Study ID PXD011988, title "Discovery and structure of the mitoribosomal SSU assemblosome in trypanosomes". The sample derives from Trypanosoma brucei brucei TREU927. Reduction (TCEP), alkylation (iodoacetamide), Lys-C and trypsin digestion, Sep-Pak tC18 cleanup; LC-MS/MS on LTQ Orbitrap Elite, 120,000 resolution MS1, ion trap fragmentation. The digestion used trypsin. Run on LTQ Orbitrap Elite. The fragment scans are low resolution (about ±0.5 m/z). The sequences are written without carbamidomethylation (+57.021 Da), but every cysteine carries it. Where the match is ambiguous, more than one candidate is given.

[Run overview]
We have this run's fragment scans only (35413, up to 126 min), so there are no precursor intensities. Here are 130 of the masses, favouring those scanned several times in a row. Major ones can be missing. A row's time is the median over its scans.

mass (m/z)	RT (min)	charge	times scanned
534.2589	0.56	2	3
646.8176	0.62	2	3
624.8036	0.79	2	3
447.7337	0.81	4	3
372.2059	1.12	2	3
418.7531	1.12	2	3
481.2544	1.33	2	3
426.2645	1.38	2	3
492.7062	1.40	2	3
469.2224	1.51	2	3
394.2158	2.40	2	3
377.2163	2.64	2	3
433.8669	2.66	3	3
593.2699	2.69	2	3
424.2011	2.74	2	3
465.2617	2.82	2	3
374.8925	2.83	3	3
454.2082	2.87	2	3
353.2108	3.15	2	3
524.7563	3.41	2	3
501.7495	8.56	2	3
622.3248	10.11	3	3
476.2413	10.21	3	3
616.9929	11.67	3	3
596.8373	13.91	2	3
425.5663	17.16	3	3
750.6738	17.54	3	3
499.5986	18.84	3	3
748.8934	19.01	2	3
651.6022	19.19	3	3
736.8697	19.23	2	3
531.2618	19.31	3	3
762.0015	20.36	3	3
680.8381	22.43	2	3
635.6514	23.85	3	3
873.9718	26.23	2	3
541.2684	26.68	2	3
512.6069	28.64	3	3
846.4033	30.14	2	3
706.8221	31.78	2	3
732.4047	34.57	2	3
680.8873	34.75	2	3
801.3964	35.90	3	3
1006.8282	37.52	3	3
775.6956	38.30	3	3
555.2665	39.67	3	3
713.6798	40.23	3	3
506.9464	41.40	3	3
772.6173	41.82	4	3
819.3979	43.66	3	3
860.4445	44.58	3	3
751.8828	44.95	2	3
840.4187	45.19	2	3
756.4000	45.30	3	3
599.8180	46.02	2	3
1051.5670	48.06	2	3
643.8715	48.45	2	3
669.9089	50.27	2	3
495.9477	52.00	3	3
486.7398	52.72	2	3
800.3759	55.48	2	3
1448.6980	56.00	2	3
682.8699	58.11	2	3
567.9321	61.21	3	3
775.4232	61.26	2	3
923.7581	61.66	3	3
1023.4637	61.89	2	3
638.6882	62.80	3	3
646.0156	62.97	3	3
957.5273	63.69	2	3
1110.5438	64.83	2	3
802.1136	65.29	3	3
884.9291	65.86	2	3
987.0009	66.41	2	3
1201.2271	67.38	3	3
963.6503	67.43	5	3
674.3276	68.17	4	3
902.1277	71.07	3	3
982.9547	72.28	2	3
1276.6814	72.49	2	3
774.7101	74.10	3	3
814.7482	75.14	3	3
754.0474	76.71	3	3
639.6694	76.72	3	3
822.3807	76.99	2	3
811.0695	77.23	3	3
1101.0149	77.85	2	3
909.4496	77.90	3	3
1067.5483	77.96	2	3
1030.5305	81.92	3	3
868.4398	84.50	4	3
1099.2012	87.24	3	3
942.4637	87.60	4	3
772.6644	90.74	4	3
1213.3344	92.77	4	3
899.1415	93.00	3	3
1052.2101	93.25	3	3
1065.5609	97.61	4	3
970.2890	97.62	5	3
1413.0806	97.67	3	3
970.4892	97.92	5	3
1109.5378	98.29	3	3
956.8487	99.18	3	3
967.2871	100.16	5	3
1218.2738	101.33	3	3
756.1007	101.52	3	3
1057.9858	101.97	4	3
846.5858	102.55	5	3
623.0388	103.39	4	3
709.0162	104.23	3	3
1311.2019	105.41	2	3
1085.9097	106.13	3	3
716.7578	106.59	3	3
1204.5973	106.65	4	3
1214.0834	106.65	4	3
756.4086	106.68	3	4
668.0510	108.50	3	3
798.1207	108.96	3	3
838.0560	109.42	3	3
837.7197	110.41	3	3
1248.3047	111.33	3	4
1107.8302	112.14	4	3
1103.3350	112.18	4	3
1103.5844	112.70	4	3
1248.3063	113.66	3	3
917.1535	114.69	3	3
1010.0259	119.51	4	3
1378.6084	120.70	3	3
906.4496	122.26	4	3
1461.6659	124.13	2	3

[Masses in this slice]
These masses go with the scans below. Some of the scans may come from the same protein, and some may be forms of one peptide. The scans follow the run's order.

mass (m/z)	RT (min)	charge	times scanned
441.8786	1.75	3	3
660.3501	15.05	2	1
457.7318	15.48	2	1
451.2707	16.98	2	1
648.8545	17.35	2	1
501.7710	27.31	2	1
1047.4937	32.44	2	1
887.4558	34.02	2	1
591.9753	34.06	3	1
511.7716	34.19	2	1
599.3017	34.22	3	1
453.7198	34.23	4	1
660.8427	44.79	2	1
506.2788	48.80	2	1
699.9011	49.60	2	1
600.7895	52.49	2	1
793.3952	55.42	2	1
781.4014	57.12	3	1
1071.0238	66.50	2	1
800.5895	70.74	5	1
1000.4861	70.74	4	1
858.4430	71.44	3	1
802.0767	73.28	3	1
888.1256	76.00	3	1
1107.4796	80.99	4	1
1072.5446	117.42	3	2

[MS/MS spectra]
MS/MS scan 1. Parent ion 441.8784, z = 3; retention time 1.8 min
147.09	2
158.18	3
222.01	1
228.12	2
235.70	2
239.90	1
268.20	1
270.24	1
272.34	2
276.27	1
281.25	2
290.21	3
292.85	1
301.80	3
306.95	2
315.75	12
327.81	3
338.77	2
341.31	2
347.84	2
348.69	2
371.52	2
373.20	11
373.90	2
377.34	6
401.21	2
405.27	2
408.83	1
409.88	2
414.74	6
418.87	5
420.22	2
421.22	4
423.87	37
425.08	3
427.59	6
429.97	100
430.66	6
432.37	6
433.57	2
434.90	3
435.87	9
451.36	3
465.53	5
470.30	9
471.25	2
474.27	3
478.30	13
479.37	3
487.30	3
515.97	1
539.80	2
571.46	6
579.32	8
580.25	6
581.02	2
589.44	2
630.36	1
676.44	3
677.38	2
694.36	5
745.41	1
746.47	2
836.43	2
Hits: unassigned

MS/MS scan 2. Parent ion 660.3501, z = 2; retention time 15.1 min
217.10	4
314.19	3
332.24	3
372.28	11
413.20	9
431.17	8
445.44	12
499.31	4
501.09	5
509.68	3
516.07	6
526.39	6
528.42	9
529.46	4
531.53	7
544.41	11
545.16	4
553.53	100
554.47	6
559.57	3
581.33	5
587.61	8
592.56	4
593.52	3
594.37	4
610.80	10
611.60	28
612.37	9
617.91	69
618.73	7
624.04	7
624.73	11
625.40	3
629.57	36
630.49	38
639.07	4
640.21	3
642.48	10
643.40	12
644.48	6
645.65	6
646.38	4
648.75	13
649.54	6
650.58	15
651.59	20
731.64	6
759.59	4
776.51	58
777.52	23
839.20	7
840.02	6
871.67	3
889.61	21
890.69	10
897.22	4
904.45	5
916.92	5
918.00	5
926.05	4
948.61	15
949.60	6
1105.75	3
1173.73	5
Hits: {"VDSEIFTRPQK": "confident, 99%"}
Source protein: Retrotransposon hotspot (RHS) protein 1 (Tb927.5.295b, B2ZWB7)
Labelled peaks:
372.28 → y3 +PQK
528.42 → y4 +R
629.57 → y5 +T
776.51 → y6 +F
889.61 → y7 +I
445.44 → y7 2+
1105.75 → y9 +SE
553.53 → y9 2+
610.80 → y10 2+ +D
431.17 → b4
544.41 → b5 +I
948.61 → b8 +FTR
1173.73 → b10 +PQ
587.61 → b10 2+
759.59 → y6-NH3
871.67 → y7-H2O
413.20 → b4-H2O
526.39 → b5-H2O
651.59 → prec-H2O 2+
529.46 → y4 13C
777.52 → y6 13C
890.69 → y7 13C
949.60 → b8 13C

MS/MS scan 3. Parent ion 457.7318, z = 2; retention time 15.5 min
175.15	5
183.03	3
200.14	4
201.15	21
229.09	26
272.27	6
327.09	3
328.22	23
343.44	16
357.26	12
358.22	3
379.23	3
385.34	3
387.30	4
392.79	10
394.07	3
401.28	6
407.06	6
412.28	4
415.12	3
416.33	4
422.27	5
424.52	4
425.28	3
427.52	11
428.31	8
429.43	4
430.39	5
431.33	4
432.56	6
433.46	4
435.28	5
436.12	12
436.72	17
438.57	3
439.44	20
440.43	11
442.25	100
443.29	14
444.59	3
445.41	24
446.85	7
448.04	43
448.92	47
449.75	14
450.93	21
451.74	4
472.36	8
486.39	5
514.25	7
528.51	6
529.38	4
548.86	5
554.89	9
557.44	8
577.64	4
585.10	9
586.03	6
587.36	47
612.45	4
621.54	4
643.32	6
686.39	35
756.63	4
Hits: {"DLVDAEPR": "confident, 99%"}
Source protein: Uncharacterized protein (Tb08.28L1.320, Q57YY3)
Labelled peaks:
175.15 → y1 +R
272.27 → y2 +P
401.28 → y3 +E
472.36 → y4 +A
587.36 → y5 +D
686.39 → y6 +V
229.09 → b2 +DL
328.22 → b3 +V
443.29 → b4 +D
514.25 → b5 +A
643.32 → b6 +E
201.15 → a2
448.92 → prec-H2O 2+

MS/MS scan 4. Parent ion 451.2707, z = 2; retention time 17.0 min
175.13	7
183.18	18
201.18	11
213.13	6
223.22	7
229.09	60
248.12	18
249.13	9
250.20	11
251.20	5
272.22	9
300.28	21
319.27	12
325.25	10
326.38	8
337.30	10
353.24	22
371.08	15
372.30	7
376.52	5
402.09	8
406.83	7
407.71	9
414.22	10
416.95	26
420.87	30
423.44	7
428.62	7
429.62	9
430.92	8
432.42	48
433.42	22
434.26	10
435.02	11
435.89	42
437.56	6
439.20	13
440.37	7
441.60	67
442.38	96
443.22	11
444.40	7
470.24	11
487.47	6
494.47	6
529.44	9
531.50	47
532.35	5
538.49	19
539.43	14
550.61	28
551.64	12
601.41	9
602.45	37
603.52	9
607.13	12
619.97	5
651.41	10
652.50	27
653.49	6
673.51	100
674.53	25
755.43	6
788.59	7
Hits: {"LDAAVITAK": "confident, 99%"}
Source protein: Retrotransposon hotspot (RHS) protein 1 (Tb927.5.295b, B2ZWB7)
Labelled peaks:
319.27 → y3 +TAK
432.42 → y4 +I
531.50 → y5 +V
602.45 → y6 +A
673.51 → y7 +A
337.30 → y7 2+
788.59 → y8 +D
229.09 → b2 +LD
300.28 → b3 +A
371.08 → b4 +A
470.24 → b5 +V
755.43 → b8 +ITA
353.24 → b4-H2O
272.22 → a3
201.18 → a2 or y2-NH3
442.38 → prec-H2O 2+
532.35 → y5 13C
603.52 → y6 13C
674.53 → y7 13C

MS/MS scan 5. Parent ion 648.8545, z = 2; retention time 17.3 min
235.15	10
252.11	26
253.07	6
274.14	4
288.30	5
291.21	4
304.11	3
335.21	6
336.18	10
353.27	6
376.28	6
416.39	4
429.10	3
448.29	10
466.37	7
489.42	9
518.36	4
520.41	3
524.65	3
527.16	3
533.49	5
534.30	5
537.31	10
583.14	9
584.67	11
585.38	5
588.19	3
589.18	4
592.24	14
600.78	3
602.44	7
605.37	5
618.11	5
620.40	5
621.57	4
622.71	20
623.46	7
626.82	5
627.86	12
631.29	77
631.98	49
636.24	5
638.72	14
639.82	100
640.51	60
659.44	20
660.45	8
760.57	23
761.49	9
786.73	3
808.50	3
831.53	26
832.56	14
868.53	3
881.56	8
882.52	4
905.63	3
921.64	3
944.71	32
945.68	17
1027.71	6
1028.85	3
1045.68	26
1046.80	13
Hits: {"NHTLATGLLSNR": "confident, 99%"}
Source protein: Retrotransposon hotspot (RHS) protein 1 (Tb927.5.295b, B2ZWB7)
Labelled peaks:
376.28 → y3 +SNR
489.42 → y4 +L
602.44 → y5 +L
659.44 → y6 +G
760.57 → y7 +T
831.53 → y8 +A
416.39 → y8 2+
944.71 → y9 +L
1045.68 → y10 +T
592.24 → y11 2+ +H
252.11 → b2 +NH
353.27 → b3 +T
466.37 → b4 +L
537.31 → b5 +A
808.50 → b8 +TGL
921.64 → b9 +L
585.38 → y5-NH3
1027.71 → y10-H2O
583.14 → y11-H2O 2+
235.15 → b2-NH3
335.21 → b3-H2O
336.18 → b3-NH3
448.29 → b4-H2O
520.41 → b5-NH3
620.40 → b6-H2O
639.82 → prec-H2O 2+
660.45 → y6 13C
761.49 → y7 13C
832.56 → y8 13C
945.68 → y9 13C
1028.85 → y10-H2O 13C
1046.80 → y10 13C

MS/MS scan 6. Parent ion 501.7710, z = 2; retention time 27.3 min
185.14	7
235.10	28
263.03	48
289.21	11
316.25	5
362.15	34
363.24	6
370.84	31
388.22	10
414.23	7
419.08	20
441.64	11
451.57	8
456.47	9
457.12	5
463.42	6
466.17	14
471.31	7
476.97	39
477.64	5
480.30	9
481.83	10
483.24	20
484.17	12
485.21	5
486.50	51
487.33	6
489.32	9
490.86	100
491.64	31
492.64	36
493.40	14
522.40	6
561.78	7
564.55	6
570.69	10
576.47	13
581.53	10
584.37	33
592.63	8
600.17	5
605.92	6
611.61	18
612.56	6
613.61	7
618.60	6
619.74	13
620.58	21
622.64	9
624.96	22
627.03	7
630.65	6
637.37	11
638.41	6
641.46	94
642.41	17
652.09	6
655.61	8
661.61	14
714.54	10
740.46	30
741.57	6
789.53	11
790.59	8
Hits: {"DFVGPVVGGR": "confident, 99%"}
Source protein: Retrotransposon hotspot (RHS) protein 1 (Tb927.5.295b, B2ZWB7)
Labelled peaks:
289.21 → y3 +GGR
388.22 → y4 +V
584.37 → y6 +PV
641.46 → y7 +G
740.46 → y8 +V
370.84 → y8 2+
263.03 → b2 +DF
362.15 → b3 +V
419.08 → b4 +G
235.10 → a2
492.64 → prec-H2O 2+
363.24 → b3 13C
642.41 → y7 13C
741.57 → y8 13C

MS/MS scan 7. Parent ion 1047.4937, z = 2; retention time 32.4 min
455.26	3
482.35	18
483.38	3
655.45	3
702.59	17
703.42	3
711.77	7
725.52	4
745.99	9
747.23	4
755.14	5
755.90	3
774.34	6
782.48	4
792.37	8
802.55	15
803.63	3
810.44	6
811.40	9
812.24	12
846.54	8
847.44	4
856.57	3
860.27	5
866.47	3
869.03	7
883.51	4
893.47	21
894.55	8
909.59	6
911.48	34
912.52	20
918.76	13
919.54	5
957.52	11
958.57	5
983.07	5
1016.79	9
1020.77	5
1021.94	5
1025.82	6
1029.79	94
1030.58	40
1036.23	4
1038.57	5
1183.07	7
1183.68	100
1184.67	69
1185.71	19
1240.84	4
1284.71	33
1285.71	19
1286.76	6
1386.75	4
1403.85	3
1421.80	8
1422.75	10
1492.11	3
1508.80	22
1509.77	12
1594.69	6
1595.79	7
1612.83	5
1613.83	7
Hits: {"EEVDISHTPETMNEPLPR": "confident, 99%"}
Source protein: Retrotransposon hotspot (RHS) protein 1 (Tb927.5.295b, B2ZWB7)
Labelled peaks:
482.35 → y4
725.52 → y6 +NE
856.57 → y7 +M
957.52 → y8 +T
1183.68 → y10 +PE
1284.71 → y11 +T
1421.80 → y12 +H
1508.80 → y13 +S
755.14 → y13 2+
811.40 → y14 2+ +I
869.03 → y15 2+ +D
918.76 → y16 2+ +V
983.07 → y17 2+ +E
810.44 → b7
911.48 → b8 +T
1612.83 → b14
1403.85 → y12-H2O
702.59 → y12-H2O 2+
745.99 → y13-H2O 2+
802.55 → y14-H2O 2+
455.26 → b4-H2O
655.45 → b6-H2O
792.37 → b7-H2O
893.47 → b8-H2O
1594.69 → b14-H2O
1595.79 → b14-NH3
782.48 → a7
883.51 → a8
1038.57 → prec-H2O 2+
483.38 → y4 13C
894.55 → b8-H2O 13C
912.52 → b8 13C
958.57 → y8 13C
1184.67 → y10 13C
1285.71 → y11 13C
1509.77 → y13 13C

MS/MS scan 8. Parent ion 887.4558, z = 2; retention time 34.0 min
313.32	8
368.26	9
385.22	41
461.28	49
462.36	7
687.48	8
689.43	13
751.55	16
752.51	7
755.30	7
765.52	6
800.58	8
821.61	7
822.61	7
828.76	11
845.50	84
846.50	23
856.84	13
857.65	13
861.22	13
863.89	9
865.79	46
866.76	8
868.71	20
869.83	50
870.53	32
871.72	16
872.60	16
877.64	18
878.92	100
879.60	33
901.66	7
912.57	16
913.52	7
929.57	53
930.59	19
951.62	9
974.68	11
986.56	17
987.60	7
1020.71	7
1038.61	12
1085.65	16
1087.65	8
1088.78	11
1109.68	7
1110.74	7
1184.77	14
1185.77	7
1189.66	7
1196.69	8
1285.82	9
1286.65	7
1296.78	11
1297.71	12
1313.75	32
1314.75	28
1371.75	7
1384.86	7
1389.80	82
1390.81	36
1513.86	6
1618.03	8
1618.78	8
Hits: {"RLDSNTLEGVVEAQSR": "confident, 99%"}
Source protein: Uncharacterized protein (Tb08.28L1.320, Q57YY3)
Labelled peaks:
461.28 → y4
689.43 → y6 +VE
845.50 → y8 +GV
974.68 → y9 +E
1087.65 → y10 +L
1389.80 → y13 +SNT
1618.03 → y15 +LD
385.22 → b3 +RLD
687.48 → b6 +SNT
929.57 → b8 +LE
986.56 → b9 +G
1085.65 → b10 +V
1184.77 → b11 +V
1313.75 → b12 +E
1384.86 → b13 +A
1371.75 → y13-H2O
368.26 → b3-NH3
912.57 → b8-NH3
1296.78 → b12-NH3
901.66 → a8
878.92 → prec-H2O 2+
462.36 → y4 13C
846.50 → y8 13C
913.52 → b8-NH3 13C
930.59 → b8 13C
987.60 → b9 13C
1185.77 → b11 13C
1314.75 → b12 13C
1390.81 → y13 13C

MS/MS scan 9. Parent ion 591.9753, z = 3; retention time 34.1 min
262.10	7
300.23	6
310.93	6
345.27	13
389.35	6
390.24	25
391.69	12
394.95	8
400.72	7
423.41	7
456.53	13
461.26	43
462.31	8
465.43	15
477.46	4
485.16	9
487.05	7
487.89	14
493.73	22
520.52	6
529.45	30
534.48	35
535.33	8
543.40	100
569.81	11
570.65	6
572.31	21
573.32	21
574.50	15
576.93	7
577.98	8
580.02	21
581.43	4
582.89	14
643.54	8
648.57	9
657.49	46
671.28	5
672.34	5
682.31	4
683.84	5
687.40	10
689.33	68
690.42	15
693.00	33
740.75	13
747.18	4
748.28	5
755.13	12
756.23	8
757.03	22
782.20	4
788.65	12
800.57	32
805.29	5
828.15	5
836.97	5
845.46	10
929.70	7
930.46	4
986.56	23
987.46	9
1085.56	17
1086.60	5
Same neutral mass as scan 8, in a different charge state and at about the same time. Recurring here: that scan's b6, b9, b10, y4, y6 and y8.
Hits: {"RLDSNTLEGVVEAQSR": "confident, 99%"}
Source protein: Uncharacterized protein (Tb08.28L1.320, Q57YY3)
Labelled peaks:
262.10 → y2 +SR
390.24 → y3 +Q
461.26 → y4 +A
689.33 → y6 +VE
345.27 → y6 2+
845.46 → y8 +GV
423.41 → y8 2+
487.89 → y9 2+ +E
687.40 → b6
400.72 → b7 2+ +L
465.43 → b8 2+ +E
986.56 → b9 +G
493.73 → b9 2+
1085.56 → b10 +V
543.40 → b10 2+
657.49 → b12 2+ +VE
693.00 → b13 2+ +A
757.03 → b14 2+ +Q
572.31 → y5-H2O
573.32 → y5-NH3
671.28 → y6-H2O
534.48 → b10-H2O 2+
648.57 → b12-H2O 2+
683.84 → b13-H2O 2+
800.57 → b15 2+ or b7
462.31 → y4 13C
690.42 → y6 13C
987.46 → b9 13C
1086.60 → b10 13C

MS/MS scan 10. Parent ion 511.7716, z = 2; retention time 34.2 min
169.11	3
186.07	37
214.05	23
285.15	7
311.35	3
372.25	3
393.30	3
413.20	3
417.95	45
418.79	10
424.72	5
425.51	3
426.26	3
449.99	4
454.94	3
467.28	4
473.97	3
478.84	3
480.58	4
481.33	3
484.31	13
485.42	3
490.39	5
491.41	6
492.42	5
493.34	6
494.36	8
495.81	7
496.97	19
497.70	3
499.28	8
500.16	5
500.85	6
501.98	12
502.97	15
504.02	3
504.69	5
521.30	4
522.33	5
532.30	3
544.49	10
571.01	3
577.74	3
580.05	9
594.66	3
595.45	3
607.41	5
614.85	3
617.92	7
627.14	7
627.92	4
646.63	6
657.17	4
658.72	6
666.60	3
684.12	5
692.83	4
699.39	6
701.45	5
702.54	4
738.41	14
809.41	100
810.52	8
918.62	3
Hits: {"NVAMDVFVK": "confident, 98%"}
Source protein: Retrotransposon hotspot (RHS) protein 1 (Tb927.5.295b, B2ZWB7)
Labelled peaks:
393.30 → y3 +FVK
607.41 → y5 +DV
738.41 → y6 +M
809.41 → y7 +A
214.05 → b2 +NV
285.15 → b3 +A
186.07 → a2
502.97 → prec-H2O 2+
810.52 → y7 13C

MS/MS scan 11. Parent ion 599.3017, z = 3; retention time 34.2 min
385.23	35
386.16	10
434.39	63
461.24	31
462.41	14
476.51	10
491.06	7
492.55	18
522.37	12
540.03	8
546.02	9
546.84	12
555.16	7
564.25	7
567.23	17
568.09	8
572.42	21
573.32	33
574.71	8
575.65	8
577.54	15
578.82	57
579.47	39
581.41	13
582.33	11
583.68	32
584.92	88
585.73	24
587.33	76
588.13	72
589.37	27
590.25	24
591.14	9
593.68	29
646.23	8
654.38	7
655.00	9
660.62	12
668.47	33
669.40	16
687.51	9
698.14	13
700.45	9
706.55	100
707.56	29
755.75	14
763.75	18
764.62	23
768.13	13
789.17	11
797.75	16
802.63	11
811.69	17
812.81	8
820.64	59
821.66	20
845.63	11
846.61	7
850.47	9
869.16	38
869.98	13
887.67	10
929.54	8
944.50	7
Relative to scan 9, this peptide measures about 21.98 Da heavier. Recurring here: that scan's y4 and y8. Moved by the same mass, divided by the ion's charge: scan 9's b8 2+ to 476.51, b12 2+ to 668.47, b14 2+ to 768.13.
Hits: {"RLDSNTLEGVVEAQSR + a sodium ion in place of a proton (+21.982 Da) (site open)": "fairly confident, 90%"}
Source protein: Uncharacterized protein (Tb08.28L1.320, Q57YY3)
Labelled peaks:
461.24 → y4
845.63 → y8
555.16 → y10 2+ +LE[+21.9819]
706.55 → y13 2+ +SNT
763.75 → y14 2+ +D
820.64 → y15 2+ +L
385.23 → b3 +RLD
476.51 → b8 2+
668.47 → b12 2+
768.13 → b14 2+ +AQ
386.16 → b3 13C
846.61 → y8 13C

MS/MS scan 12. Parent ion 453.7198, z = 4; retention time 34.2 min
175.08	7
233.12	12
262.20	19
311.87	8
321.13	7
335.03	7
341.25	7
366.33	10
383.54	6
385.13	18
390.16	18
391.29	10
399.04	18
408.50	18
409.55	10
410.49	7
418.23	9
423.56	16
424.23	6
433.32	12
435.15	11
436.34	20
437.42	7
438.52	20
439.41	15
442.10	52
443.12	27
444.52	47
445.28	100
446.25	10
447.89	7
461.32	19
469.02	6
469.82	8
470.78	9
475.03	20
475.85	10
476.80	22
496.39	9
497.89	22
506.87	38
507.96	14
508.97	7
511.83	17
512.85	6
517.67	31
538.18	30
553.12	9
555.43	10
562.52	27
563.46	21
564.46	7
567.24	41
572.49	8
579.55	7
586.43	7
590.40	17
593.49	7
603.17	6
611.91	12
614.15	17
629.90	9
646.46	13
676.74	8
Compared with scan 9, the neutral mass is about 37.95 Da heavier. Shared peaks include that scan's y2, y3, y4 and y8 2+. Moved by the same mass, divided by the ion's charge: that scan's b10 2+ to 562.52, y9 2+ to 506.87.
Hits: {"RLDSNTLEGVVEAQSR and a calcium ion in place of two protons (+37.947 Da), position not fixed by the fragments": "fairly confident, 90%"}
Source protein: Uncharacterized protein (Tb08.28L1.320, Q57YY3)
Labelled peaks:
175.08 → y1 +R
262.20 → y2 +S
390.16 → y3 +Q
461.32 → y4 +A
590.40 → y5 +E
423.56 → y8 2+ +GVV
506.87 → y9 2+ +E[+37.9469]
614.15 → y11 2+ +TL
385.13 → b3 +RLD
586.43 → b5 +SN
562.52 → b10 2+
611.91 → b11 2+ +V

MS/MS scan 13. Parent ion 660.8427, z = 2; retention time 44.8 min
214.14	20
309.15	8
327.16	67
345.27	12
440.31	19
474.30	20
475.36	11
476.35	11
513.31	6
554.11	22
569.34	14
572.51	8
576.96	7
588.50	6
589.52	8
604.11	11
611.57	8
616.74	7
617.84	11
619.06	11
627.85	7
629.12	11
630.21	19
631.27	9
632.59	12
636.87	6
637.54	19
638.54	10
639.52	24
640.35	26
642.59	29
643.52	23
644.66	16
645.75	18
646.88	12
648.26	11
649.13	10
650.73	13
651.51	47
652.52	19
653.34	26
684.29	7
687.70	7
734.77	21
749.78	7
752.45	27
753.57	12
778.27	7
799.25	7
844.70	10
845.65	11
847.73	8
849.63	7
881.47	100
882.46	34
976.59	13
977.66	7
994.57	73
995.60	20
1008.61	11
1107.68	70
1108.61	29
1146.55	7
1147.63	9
Hits: {"NVLLEDYEGLR": "confident, 99%"}
Source protein: Retrotransposon hotspot (RHS) protein 1 (Tb927.5.295b, B2ZWB7)
Labelled peaks:
345.27 → y3 +GLR
474.30 → y4 +E
752.45 → y6 +DY
881.47 → y7 +E
994.57 → y8 +L
1107.68 → y9 +L
604.11 → y10 2+ +V
214.14 → b2 +NV
327.16 → b3 +L
440.31 → b4 +L
569.34 → b5 +E
684.29 → b6 +D
976.59 → b8 +YE
1146.55 → b10 +GL
309.15 → b3-H2O
651.51 → prec-H2O 2+
753.57 → y6 13C
882.46 → y7 13C
977.66 → b8 13C
995.60 → y8 13C
1108.61 → y9 13C

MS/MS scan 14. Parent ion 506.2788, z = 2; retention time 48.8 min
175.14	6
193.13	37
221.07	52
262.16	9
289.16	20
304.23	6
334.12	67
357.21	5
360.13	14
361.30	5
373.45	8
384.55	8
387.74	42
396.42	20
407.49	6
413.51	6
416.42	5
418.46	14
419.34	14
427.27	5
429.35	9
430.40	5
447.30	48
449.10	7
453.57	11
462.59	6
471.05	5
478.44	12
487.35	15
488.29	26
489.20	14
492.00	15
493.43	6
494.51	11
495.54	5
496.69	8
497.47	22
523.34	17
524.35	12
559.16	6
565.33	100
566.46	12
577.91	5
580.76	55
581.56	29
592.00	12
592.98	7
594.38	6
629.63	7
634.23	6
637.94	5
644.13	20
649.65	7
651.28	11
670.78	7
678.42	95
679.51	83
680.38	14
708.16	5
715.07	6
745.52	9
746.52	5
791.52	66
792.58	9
Hits: {"GYLIFDVGK": "confident, 99%"}
Source protein: Retrotransposon hotspot (RHS) protein 1 (Tb927.5.295b, B2ZWB7)
Labelled peaks:
565.33 → y5
678.42 → y6 +I
791.52 → y7 +L
396.42 → y7 2+
221.07 → b2 +GY
334.12 → b3 +L
447.30 → b4 +I
594.38 → b5 +F
429.35 → b4-H2O
193.13 → a2
497.47 → prec-H2O 2+
566.46 → y5 13C
792.58 → y7 13C

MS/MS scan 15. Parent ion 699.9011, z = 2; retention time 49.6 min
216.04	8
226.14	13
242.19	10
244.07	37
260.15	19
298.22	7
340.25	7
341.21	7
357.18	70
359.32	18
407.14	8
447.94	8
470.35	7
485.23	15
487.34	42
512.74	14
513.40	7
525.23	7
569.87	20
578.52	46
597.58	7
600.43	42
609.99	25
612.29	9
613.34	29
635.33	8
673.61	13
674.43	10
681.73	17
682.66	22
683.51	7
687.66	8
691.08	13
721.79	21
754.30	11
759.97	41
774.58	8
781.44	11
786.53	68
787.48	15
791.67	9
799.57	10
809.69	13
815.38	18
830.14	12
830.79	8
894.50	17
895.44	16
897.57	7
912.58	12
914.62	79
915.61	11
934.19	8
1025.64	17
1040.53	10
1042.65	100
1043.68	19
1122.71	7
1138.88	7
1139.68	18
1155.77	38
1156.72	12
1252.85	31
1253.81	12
Hits: {"NEIQQSVLQVLK": "confident, 99%"}
Source protein: Retrotransposon hotspot (RHS) protein 1 (Tb927.5.295b, B2ZWB7)
Labelled peaks:
260.15 → y2 +LK
359.32 → y3 +V
487.34 → y4 +Q
600.43 → y5 +L
786.53 → y7 +SV
914.62 → y8 +Q
1042.65 → y9 +Q
1155.77 → y10 +I
578.52 → y10 2+
244.07 → b2 +NE
357.18 → b3 +I
485.23 → b4 +Q
613.34 → b5 +Q
912.58 → b8 +SVL
1040.53 → b9 +Q
1139.68 → b10 +V
1252.85 → b11 +L
242.19 → y2-H2O
470.35 → y4-NH3
897.57 → y8-NH3
1025.64 → y9-NH3
226.14 → b2-H2O
340.25 → b3-NH3
781.44 → b7-H2O
894.50 → b8-H2O
1122.71 → b10-NH3
216.04 → a2
691.08 → prec-H2O 2+
787.48 → y7 13C
915.61 → y8 13C
1043.68 → y9 13C
1156.72 → y10 13C
1253.81 → b11 13C

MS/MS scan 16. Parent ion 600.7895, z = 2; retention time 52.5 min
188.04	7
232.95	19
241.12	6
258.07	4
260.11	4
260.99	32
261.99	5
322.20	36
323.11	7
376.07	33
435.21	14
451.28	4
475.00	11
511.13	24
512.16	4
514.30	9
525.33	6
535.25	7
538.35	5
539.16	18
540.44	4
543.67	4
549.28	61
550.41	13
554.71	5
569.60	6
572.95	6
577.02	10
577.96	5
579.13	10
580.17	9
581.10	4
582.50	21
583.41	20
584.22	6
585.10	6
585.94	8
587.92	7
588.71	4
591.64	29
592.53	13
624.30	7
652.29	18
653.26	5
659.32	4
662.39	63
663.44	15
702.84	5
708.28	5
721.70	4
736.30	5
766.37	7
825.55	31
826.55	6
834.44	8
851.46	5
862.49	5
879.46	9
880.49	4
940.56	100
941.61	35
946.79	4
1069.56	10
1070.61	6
Hits: {"MEDYINIFR": "confident, 99%"}
Source protein: Retrotransposon hotspot (RHS) protein 1 (Tb927.5.295b, B2ZWB7)
Labelled peaks:
322.20 → y2 +FR
435.21 → y3 +I
549.28 → y4 +N
662.39 → y5 +I
825.55 → y6 +Y
940.56 → y7 +D
1069.56 → y8 +E
535.25 → y8 2+
260.99 → b2 +ME
376.07 → b3 +D
539.16 → b4 +Y
652.29 → b5 +I
766.37 → b6 +N
879.46 → b7 +I
232.95 → a2
624.30 → a5
591.64 → prec-H2O 2+
550.41 → y4 13C
653.26 → b5 13C
663.44 → y5 13C
826.55 → y6 13C
880.49 → b7 13C
941.61 → y7 13C
1070.61 → y8 13C

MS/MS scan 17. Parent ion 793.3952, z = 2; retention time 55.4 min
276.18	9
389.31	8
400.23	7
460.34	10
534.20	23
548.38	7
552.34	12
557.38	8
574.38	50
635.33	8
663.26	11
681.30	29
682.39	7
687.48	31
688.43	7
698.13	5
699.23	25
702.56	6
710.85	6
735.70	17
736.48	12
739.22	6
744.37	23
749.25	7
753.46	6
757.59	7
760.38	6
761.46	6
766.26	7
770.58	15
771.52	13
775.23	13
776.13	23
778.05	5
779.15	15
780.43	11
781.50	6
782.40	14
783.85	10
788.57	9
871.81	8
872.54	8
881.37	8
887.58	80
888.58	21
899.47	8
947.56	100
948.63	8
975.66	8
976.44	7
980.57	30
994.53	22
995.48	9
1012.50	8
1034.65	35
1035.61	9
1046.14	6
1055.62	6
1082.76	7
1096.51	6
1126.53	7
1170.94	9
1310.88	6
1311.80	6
Hits: {"SYDDAFVTINAITR": "confident, 99%"}
Source protein: Retrotransposon hotspot (RHS) protein 1 (Tb927.5.295b, B2ZWB7)
Labelled peaks:
276.18 → y2 +TR
389.31 → y3 +I
460.34 → y4 +A
574.38 → y5 +N
687.48 → y6 +I
788.57 → y7 +T
887.58 → y8 +V
1034.65 → y9 +F
552.34 → b5
699.23 → b6 +F
899.47 → b8 +VT
1012.50 → b9 +I
1126.53 → b10 +N
557.38 → y5-NH3
770.58 → y7-H2O
534.20 → b5-H2O
681.30 → b6-H2O
780.43 → b7-H2O
881.37 → b8-H2O
994.53 → b9-H2O
682.39 → b6-H2O 13C
688.43 → y6 13C
781.50 → b7-H2O 13C
888.58 → y8 13C
995.48 → b9-H2O 13C
1035.61 → y9 13C

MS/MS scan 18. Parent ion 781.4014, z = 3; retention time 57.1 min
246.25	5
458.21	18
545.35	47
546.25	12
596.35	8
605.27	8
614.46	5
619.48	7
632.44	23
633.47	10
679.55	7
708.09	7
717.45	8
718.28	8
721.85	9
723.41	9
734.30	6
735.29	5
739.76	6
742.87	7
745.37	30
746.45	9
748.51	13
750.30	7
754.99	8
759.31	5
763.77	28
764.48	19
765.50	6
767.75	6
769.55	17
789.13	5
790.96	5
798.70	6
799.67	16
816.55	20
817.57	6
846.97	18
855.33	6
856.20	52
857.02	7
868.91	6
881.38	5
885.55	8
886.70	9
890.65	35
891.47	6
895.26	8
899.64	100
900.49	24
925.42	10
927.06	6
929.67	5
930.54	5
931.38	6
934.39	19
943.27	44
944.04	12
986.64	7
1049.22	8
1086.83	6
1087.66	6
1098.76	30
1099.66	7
Hits: {"GHPAPMSLPYGFTGIALSSPDVK": "confident, 99%"}
Source protein: Retrotransposon hotspot (RHS) protein 1 (Tb927.5.295b, B2ZWB7)
Labelled peaks:
246.25 → y2 +VK
458.21 → y4 +PD
545.35 → y5 +S
632.44 → y6 +S
745.37 → y7 +L
816.55 → y8 +A
929.67 → y9 +I
986.64 → y10 +G
763.77 → b15 2+
799.67 → b16 2+ +A
856.20 → b17 2+ +L
899.64 → b18 2+ +S
943.27 → b19 2+ +S
1049.22 → b21 2+ +PD
1098.76 → b22 2+ +V
754.99 → b15-H2O 2+
846.97 → b17-H2O 2+
890.65 → b18-H2O 2+
546.25 → y5 13C
633.47 → y6 13C
746.45 → y7 13C
817.57 → y8 13C

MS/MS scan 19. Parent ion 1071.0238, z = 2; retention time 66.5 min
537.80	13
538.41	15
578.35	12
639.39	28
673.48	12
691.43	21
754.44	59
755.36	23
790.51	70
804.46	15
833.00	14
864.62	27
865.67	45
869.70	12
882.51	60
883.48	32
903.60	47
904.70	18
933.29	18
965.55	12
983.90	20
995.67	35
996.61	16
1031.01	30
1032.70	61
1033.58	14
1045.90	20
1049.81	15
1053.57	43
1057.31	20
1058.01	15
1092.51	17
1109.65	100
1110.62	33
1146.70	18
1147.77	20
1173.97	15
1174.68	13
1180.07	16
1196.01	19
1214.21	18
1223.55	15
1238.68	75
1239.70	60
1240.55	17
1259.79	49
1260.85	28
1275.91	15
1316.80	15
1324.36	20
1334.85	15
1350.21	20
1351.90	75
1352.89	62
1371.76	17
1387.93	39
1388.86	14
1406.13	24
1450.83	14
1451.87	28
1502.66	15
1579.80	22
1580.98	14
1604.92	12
Hits: {"YIVDAEVLENIQDTDEFK": "fairly confident, 90%"}
Source protein: Retrotransposon hotspot (RHS) protein 1 (Tb927.5.295b, B2ZWB7)
Labelled peaks:
538.41 → y4
639.39 → y5 +T
754.44 → y6 +D
882.51 → y7 +Q
995.67 → y8 +I
1109.65 → y9 +N
1238.68 → y10 +E
1351.90 → y11 +L
1450.83 → y12 +V
1579.80 → y13 +E
933.29 → y16 2+ +VDA
691.43 → b6
790.51 → b7 +V
903.60 → b8 +L
1032.70 → b9 +E
1146.70 → b10 +N
1259.79 → b11 +I
1387.93 → b12 +Q
673.48 → b6-H2O
755.36 → y6 13C
883.48 → y7 13C
904.70 → b8 13C
996.61 → y8 13C
1033.58 → b9 13C
1110.62 → y9 13C
1239.70 → y10 13C
1260.85 → b11 13C
1352.89 → y11 13C
1388.86 → b12 13C
1580.98 → y13 13C

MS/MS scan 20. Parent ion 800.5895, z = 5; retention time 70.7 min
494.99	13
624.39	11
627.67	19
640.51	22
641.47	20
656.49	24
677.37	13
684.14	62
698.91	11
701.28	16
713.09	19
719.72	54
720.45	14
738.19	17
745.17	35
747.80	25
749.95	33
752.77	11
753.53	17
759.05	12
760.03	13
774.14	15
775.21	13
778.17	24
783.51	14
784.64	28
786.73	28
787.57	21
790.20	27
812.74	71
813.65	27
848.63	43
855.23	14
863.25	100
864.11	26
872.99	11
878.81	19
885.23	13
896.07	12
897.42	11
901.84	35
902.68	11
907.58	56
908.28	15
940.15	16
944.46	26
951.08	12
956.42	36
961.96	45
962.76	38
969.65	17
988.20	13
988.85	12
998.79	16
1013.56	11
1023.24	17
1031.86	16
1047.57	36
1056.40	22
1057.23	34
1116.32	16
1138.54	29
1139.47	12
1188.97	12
Hits: {"VKEDNDDGDQYCCKPLSSYTGEAILDQLKPWLLK": "confident, 99%"}
Source protein: Retrotransposon hotspot (RHS) protein 1 (Tb927.5.295b, B2ZWB7)
Labelled peaks:
656.49 → y5
784.64 → y6 +K
897.42 → y7 +L
812.74 → y14 2+
863.25 → y15 2+ +T
1031.86 → y18 2+ +SSY
907.58 → y23 3+
961.96 → y24 3+ +Y
701.28 → b6
494.99 → b9 2+ +DGD
1116.32 → b10 +Q
640.51 → b11 2+ +Y
720.45 → b12 2+ +C
969.65 → b16 2+
1056.40 → b18 2+ +SS
1047.57 → b18-H2O 2+
988.20 → y17 2+ or b9

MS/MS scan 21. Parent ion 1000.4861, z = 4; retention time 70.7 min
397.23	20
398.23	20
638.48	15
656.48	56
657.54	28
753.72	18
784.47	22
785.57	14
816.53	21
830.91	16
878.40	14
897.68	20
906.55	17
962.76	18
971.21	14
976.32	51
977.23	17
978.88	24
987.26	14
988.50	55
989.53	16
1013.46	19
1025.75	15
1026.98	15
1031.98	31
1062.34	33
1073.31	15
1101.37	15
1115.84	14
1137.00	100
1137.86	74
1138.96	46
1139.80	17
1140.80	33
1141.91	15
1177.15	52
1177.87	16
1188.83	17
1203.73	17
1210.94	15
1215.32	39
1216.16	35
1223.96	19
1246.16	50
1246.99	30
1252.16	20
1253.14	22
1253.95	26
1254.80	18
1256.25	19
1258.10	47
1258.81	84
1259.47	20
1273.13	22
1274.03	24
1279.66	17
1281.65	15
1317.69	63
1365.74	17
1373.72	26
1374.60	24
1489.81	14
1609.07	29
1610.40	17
Same neutral mass as scan 20, in a different charge state and at about the same time. The peaks in common include that scan's y5, y6, y7 and y18 2+.
Hits: {"VKEDNDDGDQYCCKPLSSYTGEAILDQLKPWLLK": "confident, 99%"}
Source protein: Retrotransposon hotspot (RHS) protein 1 (Tb927.5.295b, B2ZWB7)
Labelled peaks:
656.48 → y5
784.47 → y6 +K
897.68 → y7 +L
1025.75 → y8 +Q
1140.80 → y9 +D
1253.95 → y10 +L
1031.98 → y18 2+
1137.00 → y20 2+ +PL
1062.34 → y27 3+
1215.32 → y31 3+
1258.10 → y32 3+ +E
816.53 → b7
1279.66 → b11
1188.83 → b20 2+
1281.65 → b22 2+ +GE
1373.72 → b24 2+ +AI
638.48 → y5-H2O
988.50 → b9 or y17 2+
657.54 → y5 13C
785.57 → y6 13C
1141.91 → y9 13C
1254.80 → y10 13C

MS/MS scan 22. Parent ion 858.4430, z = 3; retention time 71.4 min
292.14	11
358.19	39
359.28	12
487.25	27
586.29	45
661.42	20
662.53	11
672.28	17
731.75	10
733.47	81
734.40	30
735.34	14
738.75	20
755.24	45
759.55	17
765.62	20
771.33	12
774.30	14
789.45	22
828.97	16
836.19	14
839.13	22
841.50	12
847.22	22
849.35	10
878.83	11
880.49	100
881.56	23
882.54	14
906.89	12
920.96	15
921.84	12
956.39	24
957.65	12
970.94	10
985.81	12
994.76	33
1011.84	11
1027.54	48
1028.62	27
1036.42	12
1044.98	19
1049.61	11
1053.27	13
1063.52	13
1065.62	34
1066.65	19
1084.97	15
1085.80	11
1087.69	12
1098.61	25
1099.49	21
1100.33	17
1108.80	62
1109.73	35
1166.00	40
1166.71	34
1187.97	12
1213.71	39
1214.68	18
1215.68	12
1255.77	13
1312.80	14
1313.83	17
Hits: {"LYKPQSSNFPVVDAFFFVENPK": "confident, 99%"}
Source protein: Retrotransposon hotspot (RHS) protein 1 (Tb927.5.295b, B2ZWB7)
Labelled peaks:
358.19 → y3 +NPK
487.25 → y4 +E
586.29 → y5 +V
733.47 → y6 +F
880.49 → y7 +F
1027.54 → y8 +F
1098.61 → y9 +A
1213.71 → y10 +D
1312.80 → y11 +V
755.24 → y13 2+ +PV
1036.42 → y18 2+
1084.97 → y19 2+ +P
1065.62 → b9
738.75 → b13 2+
774.30 → b14 2+ +A
920.96 → b16 2+ +FF
994.76 → b17 2+ +F
1108.80 → b19 2+ +VE
1166.00 → b20 2+ +N
359.28 → y3 13C
734.40 → y6 13C
881.56 → y7 13C
1028.62 → y8 13C
1066.65 → b9 13C
1099.49 → y9 13C
1214.68 → y10 13C

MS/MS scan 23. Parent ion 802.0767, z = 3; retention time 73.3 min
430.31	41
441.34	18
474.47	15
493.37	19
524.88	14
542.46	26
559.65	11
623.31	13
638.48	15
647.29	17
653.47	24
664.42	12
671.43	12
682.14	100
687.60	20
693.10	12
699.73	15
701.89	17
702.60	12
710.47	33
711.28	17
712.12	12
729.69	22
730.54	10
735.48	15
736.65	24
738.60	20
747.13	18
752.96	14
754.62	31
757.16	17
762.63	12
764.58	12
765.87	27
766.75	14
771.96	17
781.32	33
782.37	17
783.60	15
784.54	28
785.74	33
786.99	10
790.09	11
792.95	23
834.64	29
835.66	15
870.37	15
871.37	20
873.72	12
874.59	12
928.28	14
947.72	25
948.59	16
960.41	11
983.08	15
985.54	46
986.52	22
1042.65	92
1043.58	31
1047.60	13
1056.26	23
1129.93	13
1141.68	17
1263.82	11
Hits: {"HGNLEIAVLTSQVGWPCTFFK": "confident, 99%"}
Source protein: Retrotransposon hotspot (RHS) protein 1 (Tb927.5.295b, B2ZWB7)
Labelled peaks:
441.34 → y3 +FFK
542.46 → y4 +T
702.60 → y5 +C
985.54 → y7 +WP
493.37 → y7 2+
1042.65 → y8 +G
1141.68 → y9 +V
729.69 → y12 2+ +TSQ
785.74 → y13 2+ +L
871.37 → y15 2+ +AV
664.42 → b6
735.48 → b7 +A
834.64 → b8 +V
947.72 → b9 +L
474.47 → b9 2+
524.88 → b10 2+ +T
1263.82 → b12 +SQ
682.14 → b13 2+ +V
710.47 → b14 2+ +G
1056.26 → b19 2+
1129.93 → b20 2+ +F
948.59 → b9 13C
986.52 → y7 13C
1043.58 → y8 13C

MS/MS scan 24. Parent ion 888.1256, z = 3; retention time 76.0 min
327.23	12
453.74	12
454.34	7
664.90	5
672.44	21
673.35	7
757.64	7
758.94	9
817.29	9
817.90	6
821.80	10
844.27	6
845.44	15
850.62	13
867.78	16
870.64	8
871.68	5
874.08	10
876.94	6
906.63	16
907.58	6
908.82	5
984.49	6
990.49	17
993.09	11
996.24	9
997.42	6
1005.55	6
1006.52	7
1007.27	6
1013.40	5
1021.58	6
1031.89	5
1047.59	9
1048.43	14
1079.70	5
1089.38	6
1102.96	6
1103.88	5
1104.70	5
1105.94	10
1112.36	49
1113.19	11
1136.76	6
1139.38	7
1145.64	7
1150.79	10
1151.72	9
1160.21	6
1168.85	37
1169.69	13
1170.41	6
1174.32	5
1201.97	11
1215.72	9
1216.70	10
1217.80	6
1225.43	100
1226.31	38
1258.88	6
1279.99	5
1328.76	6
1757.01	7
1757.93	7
Hits: {"NVLLEDYEGLRDMTLHEFLLNK": "confident, 98%"}
Source protein: Retrotransposon hotspot (RHS) protein 1 (Tb927.5.295b, B2ZWB7)
Labelled peaks:
1013.40 → y8
454.34 → y11 3+ +DMT
758.94 → y12 2+ +R
990.49 → y16 2+
1047.59 → y17 2+ +D
1112.36 → y18 2+ +E
1168.85 → y19 2+ +L
1225.43 → y20 2+ +L
817.29 → y20 3+
327.23 → b3 +NVL
1201.97 → b20 2+
1258.88 → b21 2+ +N
1079.70 → b18-H2O 2+

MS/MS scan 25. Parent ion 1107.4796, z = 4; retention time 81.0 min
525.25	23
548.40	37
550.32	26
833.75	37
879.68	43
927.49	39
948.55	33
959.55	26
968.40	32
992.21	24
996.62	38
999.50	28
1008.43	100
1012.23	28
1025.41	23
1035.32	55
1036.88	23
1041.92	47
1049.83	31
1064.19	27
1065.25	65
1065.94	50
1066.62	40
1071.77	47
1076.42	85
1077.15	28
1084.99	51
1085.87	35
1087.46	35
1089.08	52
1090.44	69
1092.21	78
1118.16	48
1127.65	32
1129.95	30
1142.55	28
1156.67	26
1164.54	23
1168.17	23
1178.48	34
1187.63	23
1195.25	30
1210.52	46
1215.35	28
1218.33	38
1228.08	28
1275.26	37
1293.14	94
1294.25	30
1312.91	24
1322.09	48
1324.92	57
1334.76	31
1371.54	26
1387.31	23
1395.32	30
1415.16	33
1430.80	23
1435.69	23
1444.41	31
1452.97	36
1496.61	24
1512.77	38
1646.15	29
Hits: no peptide assigned

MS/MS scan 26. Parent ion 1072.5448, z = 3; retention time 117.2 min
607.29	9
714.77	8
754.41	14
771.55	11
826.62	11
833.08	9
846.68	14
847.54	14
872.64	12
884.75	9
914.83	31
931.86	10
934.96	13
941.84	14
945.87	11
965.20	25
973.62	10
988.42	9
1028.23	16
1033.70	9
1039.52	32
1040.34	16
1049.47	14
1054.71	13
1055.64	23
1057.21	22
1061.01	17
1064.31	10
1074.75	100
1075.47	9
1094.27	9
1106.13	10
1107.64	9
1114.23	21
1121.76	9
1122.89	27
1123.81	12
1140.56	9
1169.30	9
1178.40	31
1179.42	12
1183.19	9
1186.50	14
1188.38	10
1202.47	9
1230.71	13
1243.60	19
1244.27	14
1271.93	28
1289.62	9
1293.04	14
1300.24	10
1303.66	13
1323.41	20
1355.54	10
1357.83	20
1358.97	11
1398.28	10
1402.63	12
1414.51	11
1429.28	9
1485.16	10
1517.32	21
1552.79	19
Hits: not identified

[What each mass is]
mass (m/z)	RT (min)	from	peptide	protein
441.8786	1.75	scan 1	not assigned	-
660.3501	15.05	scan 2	VDSEIFTRPQK	Tb927.5.295b
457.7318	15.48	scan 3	DLVDAEPR	Tb08.28L1.320
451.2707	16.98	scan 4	LDAAVITAK	Tb927.5.295b
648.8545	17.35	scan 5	NHTLATGLLSNR	Tb927.5.295b
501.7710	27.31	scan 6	DFVGPVVGGR	Tb927.5.295b
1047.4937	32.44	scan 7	EEVDISHTPETMNEPLPR	Tb927.5.295b
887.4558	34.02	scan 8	RLDSNTLEGVVEAQSR	Tb08.28L1.320
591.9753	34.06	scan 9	RLDSNTLEGVVEAQSR	Tb08.28L1.320
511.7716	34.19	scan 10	NVAMDVFVK	Tb927.5.295b
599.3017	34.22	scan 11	RLDSNTLEGVVEAQSR + a sodium ion in place of a proton (+21.982 Da) (site open)	Tb08.28L1.320
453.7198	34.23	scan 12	RLDSNTLEGVVEAQSR plus a calcium ion in place of two protons (+37.947 Da), site not determined	Tb08.28L1.320
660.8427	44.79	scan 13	NVLLEDYEGLR	Tb927.5.295b
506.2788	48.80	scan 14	GYLIFDVGK	Tb927.5.295b
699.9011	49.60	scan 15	NEIQQSVLQVLK	Tb927.5.295b
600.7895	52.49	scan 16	MEDYINIFR	Tb927.5.295b
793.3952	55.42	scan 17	SYDDAFVTINAITR	Tb927.5.295b
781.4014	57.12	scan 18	GHPAPMSLPYGFTGIALSSPDVK	Tb927.5.295b
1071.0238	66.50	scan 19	YIVDAEVLENIQDTDEFK	Tb927.5.295b
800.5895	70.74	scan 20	VKEDNDDGDQYCCKPLSSYTGEAILDQLKPWLLK	Tb927.5.295b
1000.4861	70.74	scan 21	VKEDNDDGDQYCCKPLSSYTGEAILDQLKPWLLK	Tb927.5.295b
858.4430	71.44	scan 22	LYKPQSSNFPVVDAFFFVENPK	Tb927.5.295b
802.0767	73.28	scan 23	HGNLEIAVLTSQVGWPCTFFK	Tb927.5.295b
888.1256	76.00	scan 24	NVLLEDYEGLRDMTLHEFLLNK	Tb927.5.295b
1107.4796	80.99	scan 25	not assigned	-
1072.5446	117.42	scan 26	not assigned	-

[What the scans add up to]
- Scans 2, 4, 5, 6, 7, 10, 13, 14, 15, 16, 17, 18, 19, 20, 21, 22, 23 and 24: 17 peptides of Retrotransposon hotspot (RHS) protein 1 (Tb927.5.295b, B2ZWB7). These scans cover residues 68-89, 98-106, 111-128, 164-182, 238-276, 390-403, 413-444, 540-548, 568-613, 649-660, 688-709 and 760-770 of its 829 residues.
- Scans 3, 8, 9, 11 and 12: 2 peptides of Uncharacterized protein (Tb08.28L1.320, Q57YY3). These scans cover residues 647-654 and 673-688 of its 691 residues.